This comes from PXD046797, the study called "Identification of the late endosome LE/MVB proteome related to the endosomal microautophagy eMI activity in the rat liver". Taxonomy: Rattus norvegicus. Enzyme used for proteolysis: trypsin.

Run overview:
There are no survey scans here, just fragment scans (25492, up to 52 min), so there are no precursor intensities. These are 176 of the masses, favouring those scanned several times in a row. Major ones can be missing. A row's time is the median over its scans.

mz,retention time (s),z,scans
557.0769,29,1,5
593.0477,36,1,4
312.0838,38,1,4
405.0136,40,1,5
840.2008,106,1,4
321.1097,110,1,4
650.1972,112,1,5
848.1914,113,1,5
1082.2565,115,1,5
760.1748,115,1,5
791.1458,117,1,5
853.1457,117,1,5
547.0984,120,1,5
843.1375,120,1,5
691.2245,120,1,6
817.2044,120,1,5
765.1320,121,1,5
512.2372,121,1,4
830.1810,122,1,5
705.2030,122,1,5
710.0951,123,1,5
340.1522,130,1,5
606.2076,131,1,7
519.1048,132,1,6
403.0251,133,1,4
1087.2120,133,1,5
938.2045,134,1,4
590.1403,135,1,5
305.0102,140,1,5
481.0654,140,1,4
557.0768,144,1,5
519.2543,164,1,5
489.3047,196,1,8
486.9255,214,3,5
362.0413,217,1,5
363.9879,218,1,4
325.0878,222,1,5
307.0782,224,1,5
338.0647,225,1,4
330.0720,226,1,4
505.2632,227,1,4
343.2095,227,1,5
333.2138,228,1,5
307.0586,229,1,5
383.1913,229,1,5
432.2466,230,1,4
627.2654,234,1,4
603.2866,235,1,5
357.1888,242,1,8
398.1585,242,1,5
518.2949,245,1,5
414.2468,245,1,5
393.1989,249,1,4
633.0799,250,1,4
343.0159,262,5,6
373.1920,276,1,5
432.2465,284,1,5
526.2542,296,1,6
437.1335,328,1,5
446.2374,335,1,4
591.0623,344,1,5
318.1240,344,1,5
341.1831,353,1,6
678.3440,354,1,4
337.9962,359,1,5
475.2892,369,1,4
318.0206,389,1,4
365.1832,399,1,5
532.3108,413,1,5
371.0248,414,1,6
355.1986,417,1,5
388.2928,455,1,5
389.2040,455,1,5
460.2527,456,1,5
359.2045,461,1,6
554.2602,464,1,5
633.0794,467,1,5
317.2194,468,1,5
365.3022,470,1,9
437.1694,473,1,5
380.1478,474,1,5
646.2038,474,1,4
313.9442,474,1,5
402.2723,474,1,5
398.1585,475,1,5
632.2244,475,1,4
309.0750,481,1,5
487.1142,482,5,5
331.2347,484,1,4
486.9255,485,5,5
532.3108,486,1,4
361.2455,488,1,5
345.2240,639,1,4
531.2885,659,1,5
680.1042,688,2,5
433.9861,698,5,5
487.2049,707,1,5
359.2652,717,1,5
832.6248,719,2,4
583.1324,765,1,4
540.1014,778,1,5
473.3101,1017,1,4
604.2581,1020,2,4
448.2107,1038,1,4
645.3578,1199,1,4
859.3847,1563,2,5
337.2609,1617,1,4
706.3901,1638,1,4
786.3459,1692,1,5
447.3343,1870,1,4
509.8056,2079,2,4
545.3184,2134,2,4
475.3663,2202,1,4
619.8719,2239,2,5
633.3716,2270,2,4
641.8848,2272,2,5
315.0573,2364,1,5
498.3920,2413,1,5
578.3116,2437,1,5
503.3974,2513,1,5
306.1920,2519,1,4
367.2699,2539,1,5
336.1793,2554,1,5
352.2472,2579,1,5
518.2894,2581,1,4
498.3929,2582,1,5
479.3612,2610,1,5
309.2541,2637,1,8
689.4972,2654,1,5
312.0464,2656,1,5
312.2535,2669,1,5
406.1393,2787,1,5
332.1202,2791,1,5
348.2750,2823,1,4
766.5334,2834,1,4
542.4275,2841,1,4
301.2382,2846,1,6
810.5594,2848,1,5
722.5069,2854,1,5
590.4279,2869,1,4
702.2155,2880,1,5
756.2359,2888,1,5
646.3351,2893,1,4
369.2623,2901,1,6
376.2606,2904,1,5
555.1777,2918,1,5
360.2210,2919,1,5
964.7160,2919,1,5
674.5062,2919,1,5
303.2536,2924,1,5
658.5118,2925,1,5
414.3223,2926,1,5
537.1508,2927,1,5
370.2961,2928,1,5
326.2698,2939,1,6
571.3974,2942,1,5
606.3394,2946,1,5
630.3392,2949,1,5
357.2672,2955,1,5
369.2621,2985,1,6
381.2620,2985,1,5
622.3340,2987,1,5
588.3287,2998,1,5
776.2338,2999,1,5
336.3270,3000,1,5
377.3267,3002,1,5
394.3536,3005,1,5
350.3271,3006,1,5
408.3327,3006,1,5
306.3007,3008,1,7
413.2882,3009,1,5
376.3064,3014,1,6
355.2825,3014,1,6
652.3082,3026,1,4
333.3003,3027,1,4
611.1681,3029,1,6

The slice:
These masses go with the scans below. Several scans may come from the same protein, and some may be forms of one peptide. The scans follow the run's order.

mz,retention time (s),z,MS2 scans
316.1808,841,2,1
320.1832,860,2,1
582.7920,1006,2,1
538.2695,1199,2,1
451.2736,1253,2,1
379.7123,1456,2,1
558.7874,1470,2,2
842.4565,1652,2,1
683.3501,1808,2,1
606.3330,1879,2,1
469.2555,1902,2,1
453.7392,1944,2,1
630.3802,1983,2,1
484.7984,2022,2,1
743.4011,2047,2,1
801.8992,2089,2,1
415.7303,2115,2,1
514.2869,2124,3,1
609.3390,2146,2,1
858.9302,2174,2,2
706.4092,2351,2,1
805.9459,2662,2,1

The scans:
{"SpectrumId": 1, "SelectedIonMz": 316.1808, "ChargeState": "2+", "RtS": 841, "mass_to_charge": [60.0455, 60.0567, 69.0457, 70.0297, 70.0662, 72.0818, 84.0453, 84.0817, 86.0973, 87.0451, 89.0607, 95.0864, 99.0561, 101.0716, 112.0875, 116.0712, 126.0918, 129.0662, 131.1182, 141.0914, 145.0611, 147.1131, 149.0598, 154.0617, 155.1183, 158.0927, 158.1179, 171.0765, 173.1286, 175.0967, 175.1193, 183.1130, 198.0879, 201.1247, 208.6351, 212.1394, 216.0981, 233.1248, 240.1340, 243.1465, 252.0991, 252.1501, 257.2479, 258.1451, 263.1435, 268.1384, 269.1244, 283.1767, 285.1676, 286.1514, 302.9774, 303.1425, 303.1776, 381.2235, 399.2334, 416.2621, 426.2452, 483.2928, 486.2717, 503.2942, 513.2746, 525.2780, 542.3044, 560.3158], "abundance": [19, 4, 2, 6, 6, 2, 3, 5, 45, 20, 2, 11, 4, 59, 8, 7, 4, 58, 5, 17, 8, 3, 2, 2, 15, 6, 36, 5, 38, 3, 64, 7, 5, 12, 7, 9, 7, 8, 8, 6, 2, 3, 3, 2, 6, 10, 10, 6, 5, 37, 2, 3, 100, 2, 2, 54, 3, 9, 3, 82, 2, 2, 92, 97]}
What each peak is: {"175.1193": "y1", "303.1776": "y3", "416.2621": "y4", "208.6351": "y4^2+", "503.2942": "y5", "252.1501": "y5^2+", "560.3158": "y6", "129.0662": "b2", "216.0981": "b3", "158.0927": "y1-NH3", "285.1676": "y3-H2O", "286.1514": "y3-NH3", "399.2334": "y4-NH3", "486.2717": "y5-NH3", "243.1465": "y5-H2O^2+", "542.3044": "y6-H2O", "198.0879": "b3-H2O", "101.0716": "a2", "145.0611": "int(GS)", "173.1286": "int(SL-CO)", "183.1130": "int(SL-H2O)", "201.1247": "int(SL)", "240.1340": "int(GSL-H2O)", "258.1451": "int(GSL)", "60.0455": "Imm-S", "86.0973": "Imm-L/I", "112.0875": "Imm-R-NH3"}
Putative peptide: AGSLAGR (90%)

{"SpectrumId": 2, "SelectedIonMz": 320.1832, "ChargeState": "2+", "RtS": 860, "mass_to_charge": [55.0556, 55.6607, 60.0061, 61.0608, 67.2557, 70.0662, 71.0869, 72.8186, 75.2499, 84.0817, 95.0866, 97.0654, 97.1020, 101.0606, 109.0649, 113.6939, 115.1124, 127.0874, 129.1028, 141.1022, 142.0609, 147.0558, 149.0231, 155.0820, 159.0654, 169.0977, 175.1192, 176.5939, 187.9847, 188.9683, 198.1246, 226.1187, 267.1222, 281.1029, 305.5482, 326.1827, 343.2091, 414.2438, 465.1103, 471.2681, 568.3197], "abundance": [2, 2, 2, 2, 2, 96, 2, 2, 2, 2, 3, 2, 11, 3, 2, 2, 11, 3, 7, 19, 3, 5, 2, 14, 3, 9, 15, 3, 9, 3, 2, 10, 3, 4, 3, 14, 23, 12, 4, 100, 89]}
What each peak is: {"175.1192": "y1", "343.2091": "y3", "414.2438": "y4", "471.2681": "y5", "568.3197": "y6", "169.0977": "b2", "226.1187": "b3", "326.1827": "y3-NH3", "141.1022": "a2", "198.1246": "a3", "127.0874": "int(PG-CO)", "155.0820": "int(PG)", "70.0662": "Imm-P"}
Putative peptide: APGAPAR (95%)

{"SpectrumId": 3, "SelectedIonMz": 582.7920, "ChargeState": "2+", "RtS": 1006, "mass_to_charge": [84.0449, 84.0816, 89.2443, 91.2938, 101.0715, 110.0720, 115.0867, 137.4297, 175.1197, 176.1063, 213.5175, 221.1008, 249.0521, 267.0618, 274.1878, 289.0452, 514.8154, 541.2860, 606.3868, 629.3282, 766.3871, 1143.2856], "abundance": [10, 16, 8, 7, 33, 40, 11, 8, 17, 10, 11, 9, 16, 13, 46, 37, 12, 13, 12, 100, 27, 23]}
What each peak is: {"175.1197": "y1", "274.1878": "y2", "629.3282": "y5", "766.3871": "y6", "115.0867": "a2", "84.0449": "Imm-E-H2O", "101.0715": "Imm-Q", "110.0720": "Imm-H"}
Putative peptide: AAQQHPEEVR (90%)

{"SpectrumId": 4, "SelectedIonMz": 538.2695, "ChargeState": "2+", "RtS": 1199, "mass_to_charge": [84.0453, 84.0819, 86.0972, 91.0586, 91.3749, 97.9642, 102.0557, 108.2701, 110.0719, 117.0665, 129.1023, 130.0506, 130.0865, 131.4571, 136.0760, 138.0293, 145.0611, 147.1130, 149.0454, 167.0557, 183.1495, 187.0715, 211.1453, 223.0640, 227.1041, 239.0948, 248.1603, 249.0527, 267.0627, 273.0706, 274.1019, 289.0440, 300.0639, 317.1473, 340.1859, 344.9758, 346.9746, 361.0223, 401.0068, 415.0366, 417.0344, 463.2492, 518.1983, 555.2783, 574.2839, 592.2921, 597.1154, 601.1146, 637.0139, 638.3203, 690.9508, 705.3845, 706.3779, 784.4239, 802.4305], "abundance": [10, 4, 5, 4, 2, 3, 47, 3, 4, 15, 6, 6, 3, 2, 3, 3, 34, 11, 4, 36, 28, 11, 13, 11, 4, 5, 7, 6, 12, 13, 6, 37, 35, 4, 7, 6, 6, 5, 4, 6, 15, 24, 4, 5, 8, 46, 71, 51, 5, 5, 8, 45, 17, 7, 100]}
What each peak is: {"147.1130": "y1", "248.1603": "y2", "463.2492": "y4", "592.2921": "y5", "705.3845": "y6", "802.4305": "y7", "145.0611": "b2", "274.1019": "b3", "129.1023": "y1-H2O", "130.0865": "y1-NH3", "574.2839": "y5-H2O", "784.4239": "y7-H2O", "117.0665": "a2", "317.1473": "int(TNT)", "340.1859": "int(EPL)", "555.2783": "int(PLETN)", "84.0453": "Imm-E-H2O", "84.0819": "Imm-K-NH3", "86.0972": "Imm-L/I", "102.0557": "Imm-E"}
Putative peptide: SGEPLETNTK (99%)

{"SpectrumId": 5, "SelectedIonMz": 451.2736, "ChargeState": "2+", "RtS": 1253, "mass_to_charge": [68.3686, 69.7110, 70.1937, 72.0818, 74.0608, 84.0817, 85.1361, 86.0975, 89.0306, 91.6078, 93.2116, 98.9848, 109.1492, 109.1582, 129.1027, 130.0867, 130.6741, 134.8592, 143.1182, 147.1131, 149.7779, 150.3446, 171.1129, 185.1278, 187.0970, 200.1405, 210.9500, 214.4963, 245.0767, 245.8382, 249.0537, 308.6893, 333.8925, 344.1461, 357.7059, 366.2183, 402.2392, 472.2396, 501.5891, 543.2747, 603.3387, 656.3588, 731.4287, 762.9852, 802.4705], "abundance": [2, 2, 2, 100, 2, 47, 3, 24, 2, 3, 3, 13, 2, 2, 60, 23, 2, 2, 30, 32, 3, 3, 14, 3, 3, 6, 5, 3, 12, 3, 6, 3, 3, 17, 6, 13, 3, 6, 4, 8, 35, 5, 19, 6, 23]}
What each peak is: {"147.1131": "y1", "603.3387": "y5", "731.4287": "y6", "366.2183": "y6^2+", "802.4705": "y7", "171.1129": "b2", "543.2747": "b5", "129.1027": "y1-H2O", "130.0867": "y1-NH3", "357.7059": "y6-NH3^2+", "143.1182": "a2", "200.1405": "int(AK)", "245.0767": "int(DE)", "344.1461": "int(DEV)", "472.2396": "int(KDEV)", "72.0818": "Imm-V", "84.0817": "Imm-K-NH3", "86.0975": "Imm-L/I"}
Putative peptide: VAKDEVIK (95%)

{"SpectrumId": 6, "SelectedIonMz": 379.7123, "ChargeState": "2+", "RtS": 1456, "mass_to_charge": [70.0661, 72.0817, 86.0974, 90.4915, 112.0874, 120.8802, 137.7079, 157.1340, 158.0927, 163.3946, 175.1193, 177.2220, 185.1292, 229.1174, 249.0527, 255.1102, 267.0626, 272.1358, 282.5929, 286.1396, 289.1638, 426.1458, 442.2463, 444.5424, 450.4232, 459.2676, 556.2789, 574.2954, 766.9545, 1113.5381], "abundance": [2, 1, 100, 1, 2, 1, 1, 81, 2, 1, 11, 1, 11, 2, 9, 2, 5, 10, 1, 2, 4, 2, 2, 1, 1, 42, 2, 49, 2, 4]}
What each peak is: {"175.1193": "y1", "289.1638": "y2", "459.2676": "y4", "574.2954": "y5", "185.1292": "b2", "158.0927": "y1-NH3", "272.1358": "y2-NH3", "442.2463": "y4-NH3", "556.2789": "y5-H2O", "157.1340": "a2", "229.1174": "int(LD)", "286.1396": "int(LDG)", "86.0974": "Imm-L/I", "112.0874": "Imm-R-NH3"}
Putative peptide: ALDGLNR (90%)

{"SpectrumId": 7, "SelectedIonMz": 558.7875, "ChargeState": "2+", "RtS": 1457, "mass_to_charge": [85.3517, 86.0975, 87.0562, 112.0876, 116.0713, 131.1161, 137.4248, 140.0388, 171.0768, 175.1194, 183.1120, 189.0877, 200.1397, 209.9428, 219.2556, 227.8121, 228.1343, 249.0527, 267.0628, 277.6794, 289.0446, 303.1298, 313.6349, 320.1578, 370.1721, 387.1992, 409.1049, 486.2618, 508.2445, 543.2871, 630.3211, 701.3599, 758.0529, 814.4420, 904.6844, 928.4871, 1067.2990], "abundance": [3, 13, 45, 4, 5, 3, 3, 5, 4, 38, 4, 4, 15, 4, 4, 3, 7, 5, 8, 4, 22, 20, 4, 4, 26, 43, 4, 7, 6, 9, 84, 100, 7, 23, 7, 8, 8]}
What each peak is: {"175.1194": "y1", "387.1992": "y3", "486.2618": "y4", "543.2871": "y5", "630.3211": "y6", "701.3599": "y7", "814.4420": "y8", "928.4871": "y9", "189.0877": "b2", "303.1298": "b3", "370.1721": "y3-NH3", "171.0768": "b2-H2O", "200.1397": "int(NL-CO)", "228.1343": "int(NL)", "86.0975": "Imm-L/I", "87.0562": "Imm-N", "112.0876": "Imm-R-NH3"}
Putative peptide: TSNLASGVPDR (99%)

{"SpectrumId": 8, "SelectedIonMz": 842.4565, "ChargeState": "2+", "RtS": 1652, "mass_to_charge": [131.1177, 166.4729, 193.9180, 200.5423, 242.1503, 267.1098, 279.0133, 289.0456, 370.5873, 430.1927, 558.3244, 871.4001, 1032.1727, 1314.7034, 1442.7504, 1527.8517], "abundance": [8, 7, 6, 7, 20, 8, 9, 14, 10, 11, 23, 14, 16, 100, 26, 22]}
What each peak is: {"558.3244": "y6", "1314.7034": "y13", "1442.7504": "y14", "242.1503": "b2"}
Putative peptide: LQQSGDELVRPGASVK (90%)

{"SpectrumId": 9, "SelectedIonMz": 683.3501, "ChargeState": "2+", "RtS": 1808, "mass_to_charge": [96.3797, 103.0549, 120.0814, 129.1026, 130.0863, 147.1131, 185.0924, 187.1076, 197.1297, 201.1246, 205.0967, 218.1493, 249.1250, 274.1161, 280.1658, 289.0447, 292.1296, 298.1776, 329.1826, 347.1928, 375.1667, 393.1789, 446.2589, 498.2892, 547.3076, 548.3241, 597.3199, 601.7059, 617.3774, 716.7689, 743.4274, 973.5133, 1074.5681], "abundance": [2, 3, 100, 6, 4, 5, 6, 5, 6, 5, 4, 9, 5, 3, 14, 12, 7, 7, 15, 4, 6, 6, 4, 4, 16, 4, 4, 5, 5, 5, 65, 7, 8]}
What each peak is: {"147.1131": "y1", "218.1493": "y2", "347.1928": "y3", "446.2589": "y4", "547.3076": "y5", "743.4274": "y7", "973.5133": "y9", "1074.5681": "y10", "292.1296": "b3", "393.1789": "b4", "129.1026": "y1-H2O", "130.0863": "y1-NH3", "201.1246": "y2-NH3", "329.1826": "y3-H2O", "274.1161": "b3-H2O", "375.1667": "b4-H2O", "197.1297": "int(PV)", "205.0967": "int(GF)", "249.1250": "int(FT)", "280.1658": "int(PVT-H2O)", "298.1776": "int(PVT)", "597.3199": "int(PVTVEA)", "120.0814": "Imm-F"}
Putative peptide: SGFTTEPVTVEAK (99%)

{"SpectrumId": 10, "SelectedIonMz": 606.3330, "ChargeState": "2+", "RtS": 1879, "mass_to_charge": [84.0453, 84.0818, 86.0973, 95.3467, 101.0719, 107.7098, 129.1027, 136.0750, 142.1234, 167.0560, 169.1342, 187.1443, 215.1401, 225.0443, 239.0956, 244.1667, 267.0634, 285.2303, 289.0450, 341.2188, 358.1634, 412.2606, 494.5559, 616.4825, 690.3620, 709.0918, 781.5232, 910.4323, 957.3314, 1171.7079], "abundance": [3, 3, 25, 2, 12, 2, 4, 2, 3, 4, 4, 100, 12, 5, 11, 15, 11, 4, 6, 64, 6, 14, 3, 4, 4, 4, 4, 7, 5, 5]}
What each peak is: no assignments
Putative peptide: no confident match

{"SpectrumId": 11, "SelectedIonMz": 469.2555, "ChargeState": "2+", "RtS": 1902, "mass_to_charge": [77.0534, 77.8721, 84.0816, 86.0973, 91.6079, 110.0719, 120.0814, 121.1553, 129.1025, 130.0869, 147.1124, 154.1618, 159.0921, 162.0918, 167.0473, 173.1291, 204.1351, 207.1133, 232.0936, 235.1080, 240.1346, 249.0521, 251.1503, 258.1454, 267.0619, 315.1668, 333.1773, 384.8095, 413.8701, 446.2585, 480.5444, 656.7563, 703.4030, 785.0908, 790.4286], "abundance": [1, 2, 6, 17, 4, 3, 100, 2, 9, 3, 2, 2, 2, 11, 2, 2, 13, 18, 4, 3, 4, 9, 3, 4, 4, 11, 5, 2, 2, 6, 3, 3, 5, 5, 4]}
What each peak is: {"147.1124": "y1", "204.1351": "y2", "333.1773": "y3", "446.2585": "y4", "703.4030": "y7", "790.4286": "y8", "235.1080": "b2", "129.1025": "y1-H2O", "130.0869": "y1-NH3", "315.1668": "y3-H2O", "207.1133": "a2", "232.0936": "int(SGS)", "240.1346": "int(GSL-H2O)", "258.1454": "int(GSL)", "84.0816": "Imm-K-NH3", "86.0973": "Imm-L/I", "120.0814": "Imm-F"}
Putative peptide: FSGSLLEGK (99%)

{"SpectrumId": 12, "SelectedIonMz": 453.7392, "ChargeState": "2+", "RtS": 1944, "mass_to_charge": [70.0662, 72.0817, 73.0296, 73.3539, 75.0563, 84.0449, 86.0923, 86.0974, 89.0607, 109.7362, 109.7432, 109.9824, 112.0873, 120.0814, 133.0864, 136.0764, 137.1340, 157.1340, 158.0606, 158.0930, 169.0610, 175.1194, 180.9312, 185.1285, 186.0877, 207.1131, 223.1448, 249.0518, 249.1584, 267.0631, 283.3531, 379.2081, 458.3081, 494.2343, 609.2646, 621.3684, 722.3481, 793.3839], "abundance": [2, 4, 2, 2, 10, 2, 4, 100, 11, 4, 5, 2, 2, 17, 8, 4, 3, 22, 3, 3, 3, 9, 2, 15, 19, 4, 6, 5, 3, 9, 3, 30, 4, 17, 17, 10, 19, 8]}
What each peak is: {"175.1194": "y1", "379.2081": "y3", "494.2343": "y4", "609.2646": "y5", "722.3481": "y6", "793.3839": "y7", "185.1285": "b2", "158.0930": "y1-NH3", "157.1340": "a2", "86.0974": "Imm-L/I", "112.0873": "Imm-R-NH3", "120.0814": "Imm-F"}
Putative peptide: IAIDN[+0.9840]GFR (99%)

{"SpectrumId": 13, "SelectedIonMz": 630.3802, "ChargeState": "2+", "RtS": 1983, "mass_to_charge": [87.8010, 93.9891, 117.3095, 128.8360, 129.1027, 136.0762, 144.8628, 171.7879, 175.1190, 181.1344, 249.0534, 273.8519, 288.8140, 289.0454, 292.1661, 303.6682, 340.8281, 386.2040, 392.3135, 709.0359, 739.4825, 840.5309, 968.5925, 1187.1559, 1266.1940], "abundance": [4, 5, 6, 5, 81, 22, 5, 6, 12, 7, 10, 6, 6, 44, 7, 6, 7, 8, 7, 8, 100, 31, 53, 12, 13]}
What each peak is: {"175.1190": "y1", "739.4825": "y7", "840.5309": "y8", "968.5925": "y9", "292.1661": "b2", "136.0762": "Imm-Y"}
Putative peptide: YKQTPALVALR (90%)

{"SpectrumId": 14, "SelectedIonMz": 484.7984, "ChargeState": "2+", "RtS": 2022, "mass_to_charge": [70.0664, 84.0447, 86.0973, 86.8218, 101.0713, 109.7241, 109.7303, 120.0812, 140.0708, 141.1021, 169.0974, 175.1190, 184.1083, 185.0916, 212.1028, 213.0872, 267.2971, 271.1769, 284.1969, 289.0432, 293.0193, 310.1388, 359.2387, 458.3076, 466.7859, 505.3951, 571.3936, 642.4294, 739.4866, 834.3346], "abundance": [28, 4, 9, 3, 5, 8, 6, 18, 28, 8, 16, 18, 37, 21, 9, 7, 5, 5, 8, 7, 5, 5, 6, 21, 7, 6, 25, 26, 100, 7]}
What each peak is: {"175.1190": "y1", "359.2387": "y3", "458.3076": "y4", "571.3936": "y5", "642.4294": "y6", "739.4866": "y7", "271.1769": "y2-NH3", "212.1028": "b2-H2O", "213.0872": "b2-NH3", "310.1388": "b3-NH3", "101.0713": "a1", "141.1021": "int(PA-CO)", "169.0974": "int(PA)", "284.1969": "int(ALV)", "70.0664": "Imm-P", "84.0447": "Imm-Q-NH3", "86.0973": "Imm-L/I"}
Putative peptide: QTPALVALR (99%)

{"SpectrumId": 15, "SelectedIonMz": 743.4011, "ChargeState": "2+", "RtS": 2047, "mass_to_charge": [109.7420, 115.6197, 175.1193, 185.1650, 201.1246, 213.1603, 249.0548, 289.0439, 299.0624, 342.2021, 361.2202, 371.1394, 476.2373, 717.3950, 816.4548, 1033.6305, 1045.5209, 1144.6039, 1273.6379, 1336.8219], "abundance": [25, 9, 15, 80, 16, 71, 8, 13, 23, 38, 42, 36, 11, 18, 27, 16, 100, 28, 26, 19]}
What each peak is: {"175.1193": "y1", "1144.6039": "y9", "1273.6379": "y10", "213.1603": "b2", "342.2021": "b3", "185.1650": "a2"}
Putative peptide: VLELENDLQKER (90%)

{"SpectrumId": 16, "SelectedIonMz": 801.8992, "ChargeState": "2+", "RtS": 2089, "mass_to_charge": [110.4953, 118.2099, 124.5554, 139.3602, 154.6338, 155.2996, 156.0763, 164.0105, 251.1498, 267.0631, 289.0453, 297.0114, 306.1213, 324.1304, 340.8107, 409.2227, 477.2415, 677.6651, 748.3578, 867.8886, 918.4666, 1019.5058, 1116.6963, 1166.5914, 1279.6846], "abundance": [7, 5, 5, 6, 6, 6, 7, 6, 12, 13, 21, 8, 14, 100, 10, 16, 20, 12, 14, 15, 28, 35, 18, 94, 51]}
What each peak is: {"477.2415": "y4", "748.3578": "y7", "918.4666": "y9", "1019.5058": "y10", "1166.5914": "y11", "324.1304": "b3", "306.1213": "b3-H2O", "251.1498": "int(HL)"}
Putative peptide: ADHLFTGIVGDTSNR (90%)

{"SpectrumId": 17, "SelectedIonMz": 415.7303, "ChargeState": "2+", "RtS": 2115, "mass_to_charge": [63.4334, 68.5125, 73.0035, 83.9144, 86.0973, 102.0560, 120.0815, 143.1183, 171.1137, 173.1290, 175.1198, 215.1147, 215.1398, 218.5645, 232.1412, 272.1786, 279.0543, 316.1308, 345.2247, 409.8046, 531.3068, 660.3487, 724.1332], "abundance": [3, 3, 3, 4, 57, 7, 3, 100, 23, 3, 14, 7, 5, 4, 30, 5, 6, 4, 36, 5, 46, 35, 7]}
What each peak is: {"175.1198": "y1", "232.1412": "y2", "345.2247": "y3", "531.3068": "y4", "660.3487": "y5", "171.1137": "b2", "215.1147": "y2-NH3", "143.1183": "a2", "316.1308": "int(EW)", "86.0973": "Imm-L/I", "102.0560": "Imm-E"}
Putative peptide: GLEWIGR (98%)

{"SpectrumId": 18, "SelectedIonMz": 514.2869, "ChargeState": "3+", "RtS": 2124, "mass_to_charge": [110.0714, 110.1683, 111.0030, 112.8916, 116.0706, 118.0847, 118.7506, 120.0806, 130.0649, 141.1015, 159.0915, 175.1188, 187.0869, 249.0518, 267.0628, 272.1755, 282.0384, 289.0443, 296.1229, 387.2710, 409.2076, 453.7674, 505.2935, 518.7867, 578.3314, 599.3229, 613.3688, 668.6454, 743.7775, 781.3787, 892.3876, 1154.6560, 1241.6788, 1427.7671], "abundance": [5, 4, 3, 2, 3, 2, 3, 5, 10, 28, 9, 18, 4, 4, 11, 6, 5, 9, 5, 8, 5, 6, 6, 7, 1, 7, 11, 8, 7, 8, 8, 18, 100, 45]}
What each peak is: {"175.1188": "y1", "387.2710": "y3", "613.3688": "y5", "453.7674": "y7^2+", "1154.6560": "y9", "1241.6788": "y10", "1427.7671": "y11", "518.7867": "y8-NH3^2+", "272.1755": "a2", "110.0714": "Imm-H", "120.0806": "Imm-F", "159.0915": "Imm-W"}
Putative peptide: LWSTFHRPELVR (99%)

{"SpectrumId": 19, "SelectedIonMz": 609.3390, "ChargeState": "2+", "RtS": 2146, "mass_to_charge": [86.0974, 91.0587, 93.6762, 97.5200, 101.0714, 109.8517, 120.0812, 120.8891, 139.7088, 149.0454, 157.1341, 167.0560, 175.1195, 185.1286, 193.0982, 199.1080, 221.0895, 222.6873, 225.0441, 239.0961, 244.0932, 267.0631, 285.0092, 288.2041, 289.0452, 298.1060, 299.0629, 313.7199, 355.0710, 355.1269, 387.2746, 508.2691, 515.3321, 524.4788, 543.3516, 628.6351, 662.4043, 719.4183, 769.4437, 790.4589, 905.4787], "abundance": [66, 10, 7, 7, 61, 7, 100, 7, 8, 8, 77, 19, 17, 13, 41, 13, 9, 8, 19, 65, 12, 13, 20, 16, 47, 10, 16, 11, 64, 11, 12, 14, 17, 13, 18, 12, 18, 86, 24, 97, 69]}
What each peak is: {"175.1195": "y1", "288.2041": "y2", "387.2746": "y3", "515.3321": "y4", "662.4043": "y5", "719.4183": "y6", "790.4589": "y7", "905.4787": "y8", "185.1286": "b2", "508.2691": "y9-H2O^2+", "157.1341": "a2", "244.0932": "int(QD)", "86.0974": "Imm-L/I", "101.0714": "Imm-Q", "120.0812": "Imm-F"}
Putative peptide: AIQDAGFQVLR (99%)

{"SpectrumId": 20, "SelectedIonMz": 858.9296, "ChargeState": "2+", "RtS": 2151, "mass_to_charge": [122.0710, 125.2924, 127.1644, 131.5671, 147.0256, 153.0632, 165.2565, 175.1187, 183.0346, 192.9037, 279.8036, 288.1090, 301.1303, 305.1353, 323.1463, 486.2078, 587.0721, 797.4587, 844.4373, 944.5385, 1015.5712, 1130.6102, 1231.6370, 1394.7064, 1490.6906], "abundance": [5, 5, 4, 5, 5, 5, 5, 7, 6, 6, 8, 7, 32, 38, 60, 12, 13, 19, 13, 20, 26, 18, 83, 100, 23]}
What each peak is: {"175.1187": "y1", "797.4587": "y7", "944.5385": "y8", "1015.5712": "y9", "1130.6102": "y10", "1231.6370": "y11", "1394.7064": "y12", "323.1463": "b3", "486.2078": "b4", "305.1353": "b3-H2O", "301.1303": "int(HY)"}
Putative peptide: GQHYTDAFAQVNPLR (99%)

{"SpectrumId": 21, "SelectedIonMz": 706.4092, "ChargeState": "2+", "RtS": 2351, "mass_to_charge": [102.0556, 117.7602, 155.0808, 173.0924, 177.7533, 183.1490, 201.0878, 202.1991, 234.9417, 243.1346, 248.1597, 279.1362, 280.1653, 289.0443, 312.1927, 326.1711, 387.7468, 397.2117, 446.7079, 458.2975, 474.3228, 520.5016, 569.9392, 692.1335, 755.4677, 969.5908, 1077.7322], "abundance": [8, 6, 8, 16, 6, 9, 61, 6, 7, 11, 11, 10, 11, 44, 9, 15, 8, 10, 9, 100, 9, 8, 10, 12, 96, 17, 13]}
What each peak is: {"248.1597": "y2", "458.2975": "y4", "755.4677": "y7", "969.5908": "y9", "201.0878": "b2", "173.0924": "a2", "243.1346": "int(EL)", "312.1927": "int(TLP)", "102.0556": "Imm-E"}
Putative peptide: AELETLPSLPITK (90%)

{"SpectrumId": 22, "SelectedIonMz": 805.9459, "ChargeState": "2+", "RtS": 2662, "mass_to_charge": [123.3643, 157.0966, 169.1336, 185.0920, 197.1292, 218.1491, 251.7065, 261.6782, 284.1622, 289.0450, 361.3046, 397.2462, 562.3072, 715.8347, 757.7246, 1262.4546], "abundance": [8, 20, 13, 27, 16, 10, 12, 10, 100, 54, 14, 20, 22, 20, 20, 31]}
What each peak is: {"218.1491": "y2", "562.3072": "y5", "185.0920": "b2", "284.1622": "b3", "397.2462": "b4", "157.0966": "a2", "169.1336": "int(PV-CO)", "197.1292": "int(PV)"}
Putative peptide: SPVLLDDPVLC[+57.0215]AIAK (90%)

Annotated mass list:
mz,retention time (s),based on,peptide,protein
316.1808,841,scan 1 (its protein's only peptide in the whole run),AGSLAGR,Bcl11b (rests on one peptide)
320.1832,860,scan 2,APGAPAR,RCG36571 (A6JSD3)
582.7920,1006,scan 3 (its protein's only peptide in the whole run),AAQQHPEEVR,Dpp3 (rests on one peptide)
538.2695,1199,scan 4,SGEPLETNTK,Igh-6
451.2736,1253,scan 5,VAKDEVIK,Akr1c9
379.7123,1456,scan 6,ALDGLNR,Akr1c9
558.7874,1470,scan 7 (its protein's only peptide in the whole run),TSNLASGVPDR,Ig-like domain-containing protein (A0A8I5ZMT8) (rests on one peptide)
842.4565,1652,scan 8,LQQSGDELVRPGASVK,a variant or close relative of LOC367586 protein (Q5BJZ2)
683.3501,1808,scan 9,SGFTTEPVTVEAK,Igh-6
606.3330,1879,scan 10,unknown,-
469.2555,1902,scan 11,FSGSLLEGK,RCG36571 (A6JSD3)
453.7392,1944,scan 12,IAIDN[+0.9840]GFR,Akr1c9
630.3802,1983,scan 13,YKQTPALVALR,Akr1c9
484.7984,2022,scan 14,QTPALVALR,Akr1c9
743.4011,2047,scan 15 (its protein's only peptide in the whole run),VLELENDLQKER,Hip1 (rests on one peptide)
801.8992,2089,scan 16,ADHLFTGIVGDTSNR,RCG36571 (A6JSD3)
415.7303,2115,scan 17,GLEWIGR,a variant or close relative of LOC367586 protein (Q5BJZ2)
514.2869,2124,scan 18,LWSTFHRPELVR,Akr1c9
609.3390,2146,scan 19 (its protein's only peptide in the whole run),AIQDAGFQVLR,Inmt (rests on one peptide)
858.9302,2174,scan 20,GQHYTDAFAQVNPLR,Gstt3
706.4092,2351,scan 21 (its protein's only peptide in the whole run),AELETLPSLPITK,Papss2 (rests on one peptide)
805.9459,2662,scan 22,SPVLLDDPVLC[+57.0215]AIAK,Akr1c9

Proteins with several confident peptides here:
- Scans 2, 11 and 16: 3 peptides of RCG36571 (rCG_36571, A6JSD3). These scans cover residues 61-91 of its 120 residues.
- Scans 4 and 9: 2 peptides of Igh-6 protein (Igh-6, Q4QQW0). These scans cover residues 295-307 and 401-410 of its 591 residues.
- Scans 5, 6, 12, 13, 14, 18 and 22: 7 peptides of 3-alpha-hydroxysteroid dehydrogenase (Akr1c9, P23457). These scans cover residues 29-36, 40-47, 85-96, 232-246, 248-258 and 295-301 of its 322 residues.
- Scans 8 and 17: 2 peptides of LOC367586 protein (LOC367586, Q5BJZ2) or of its close relatives.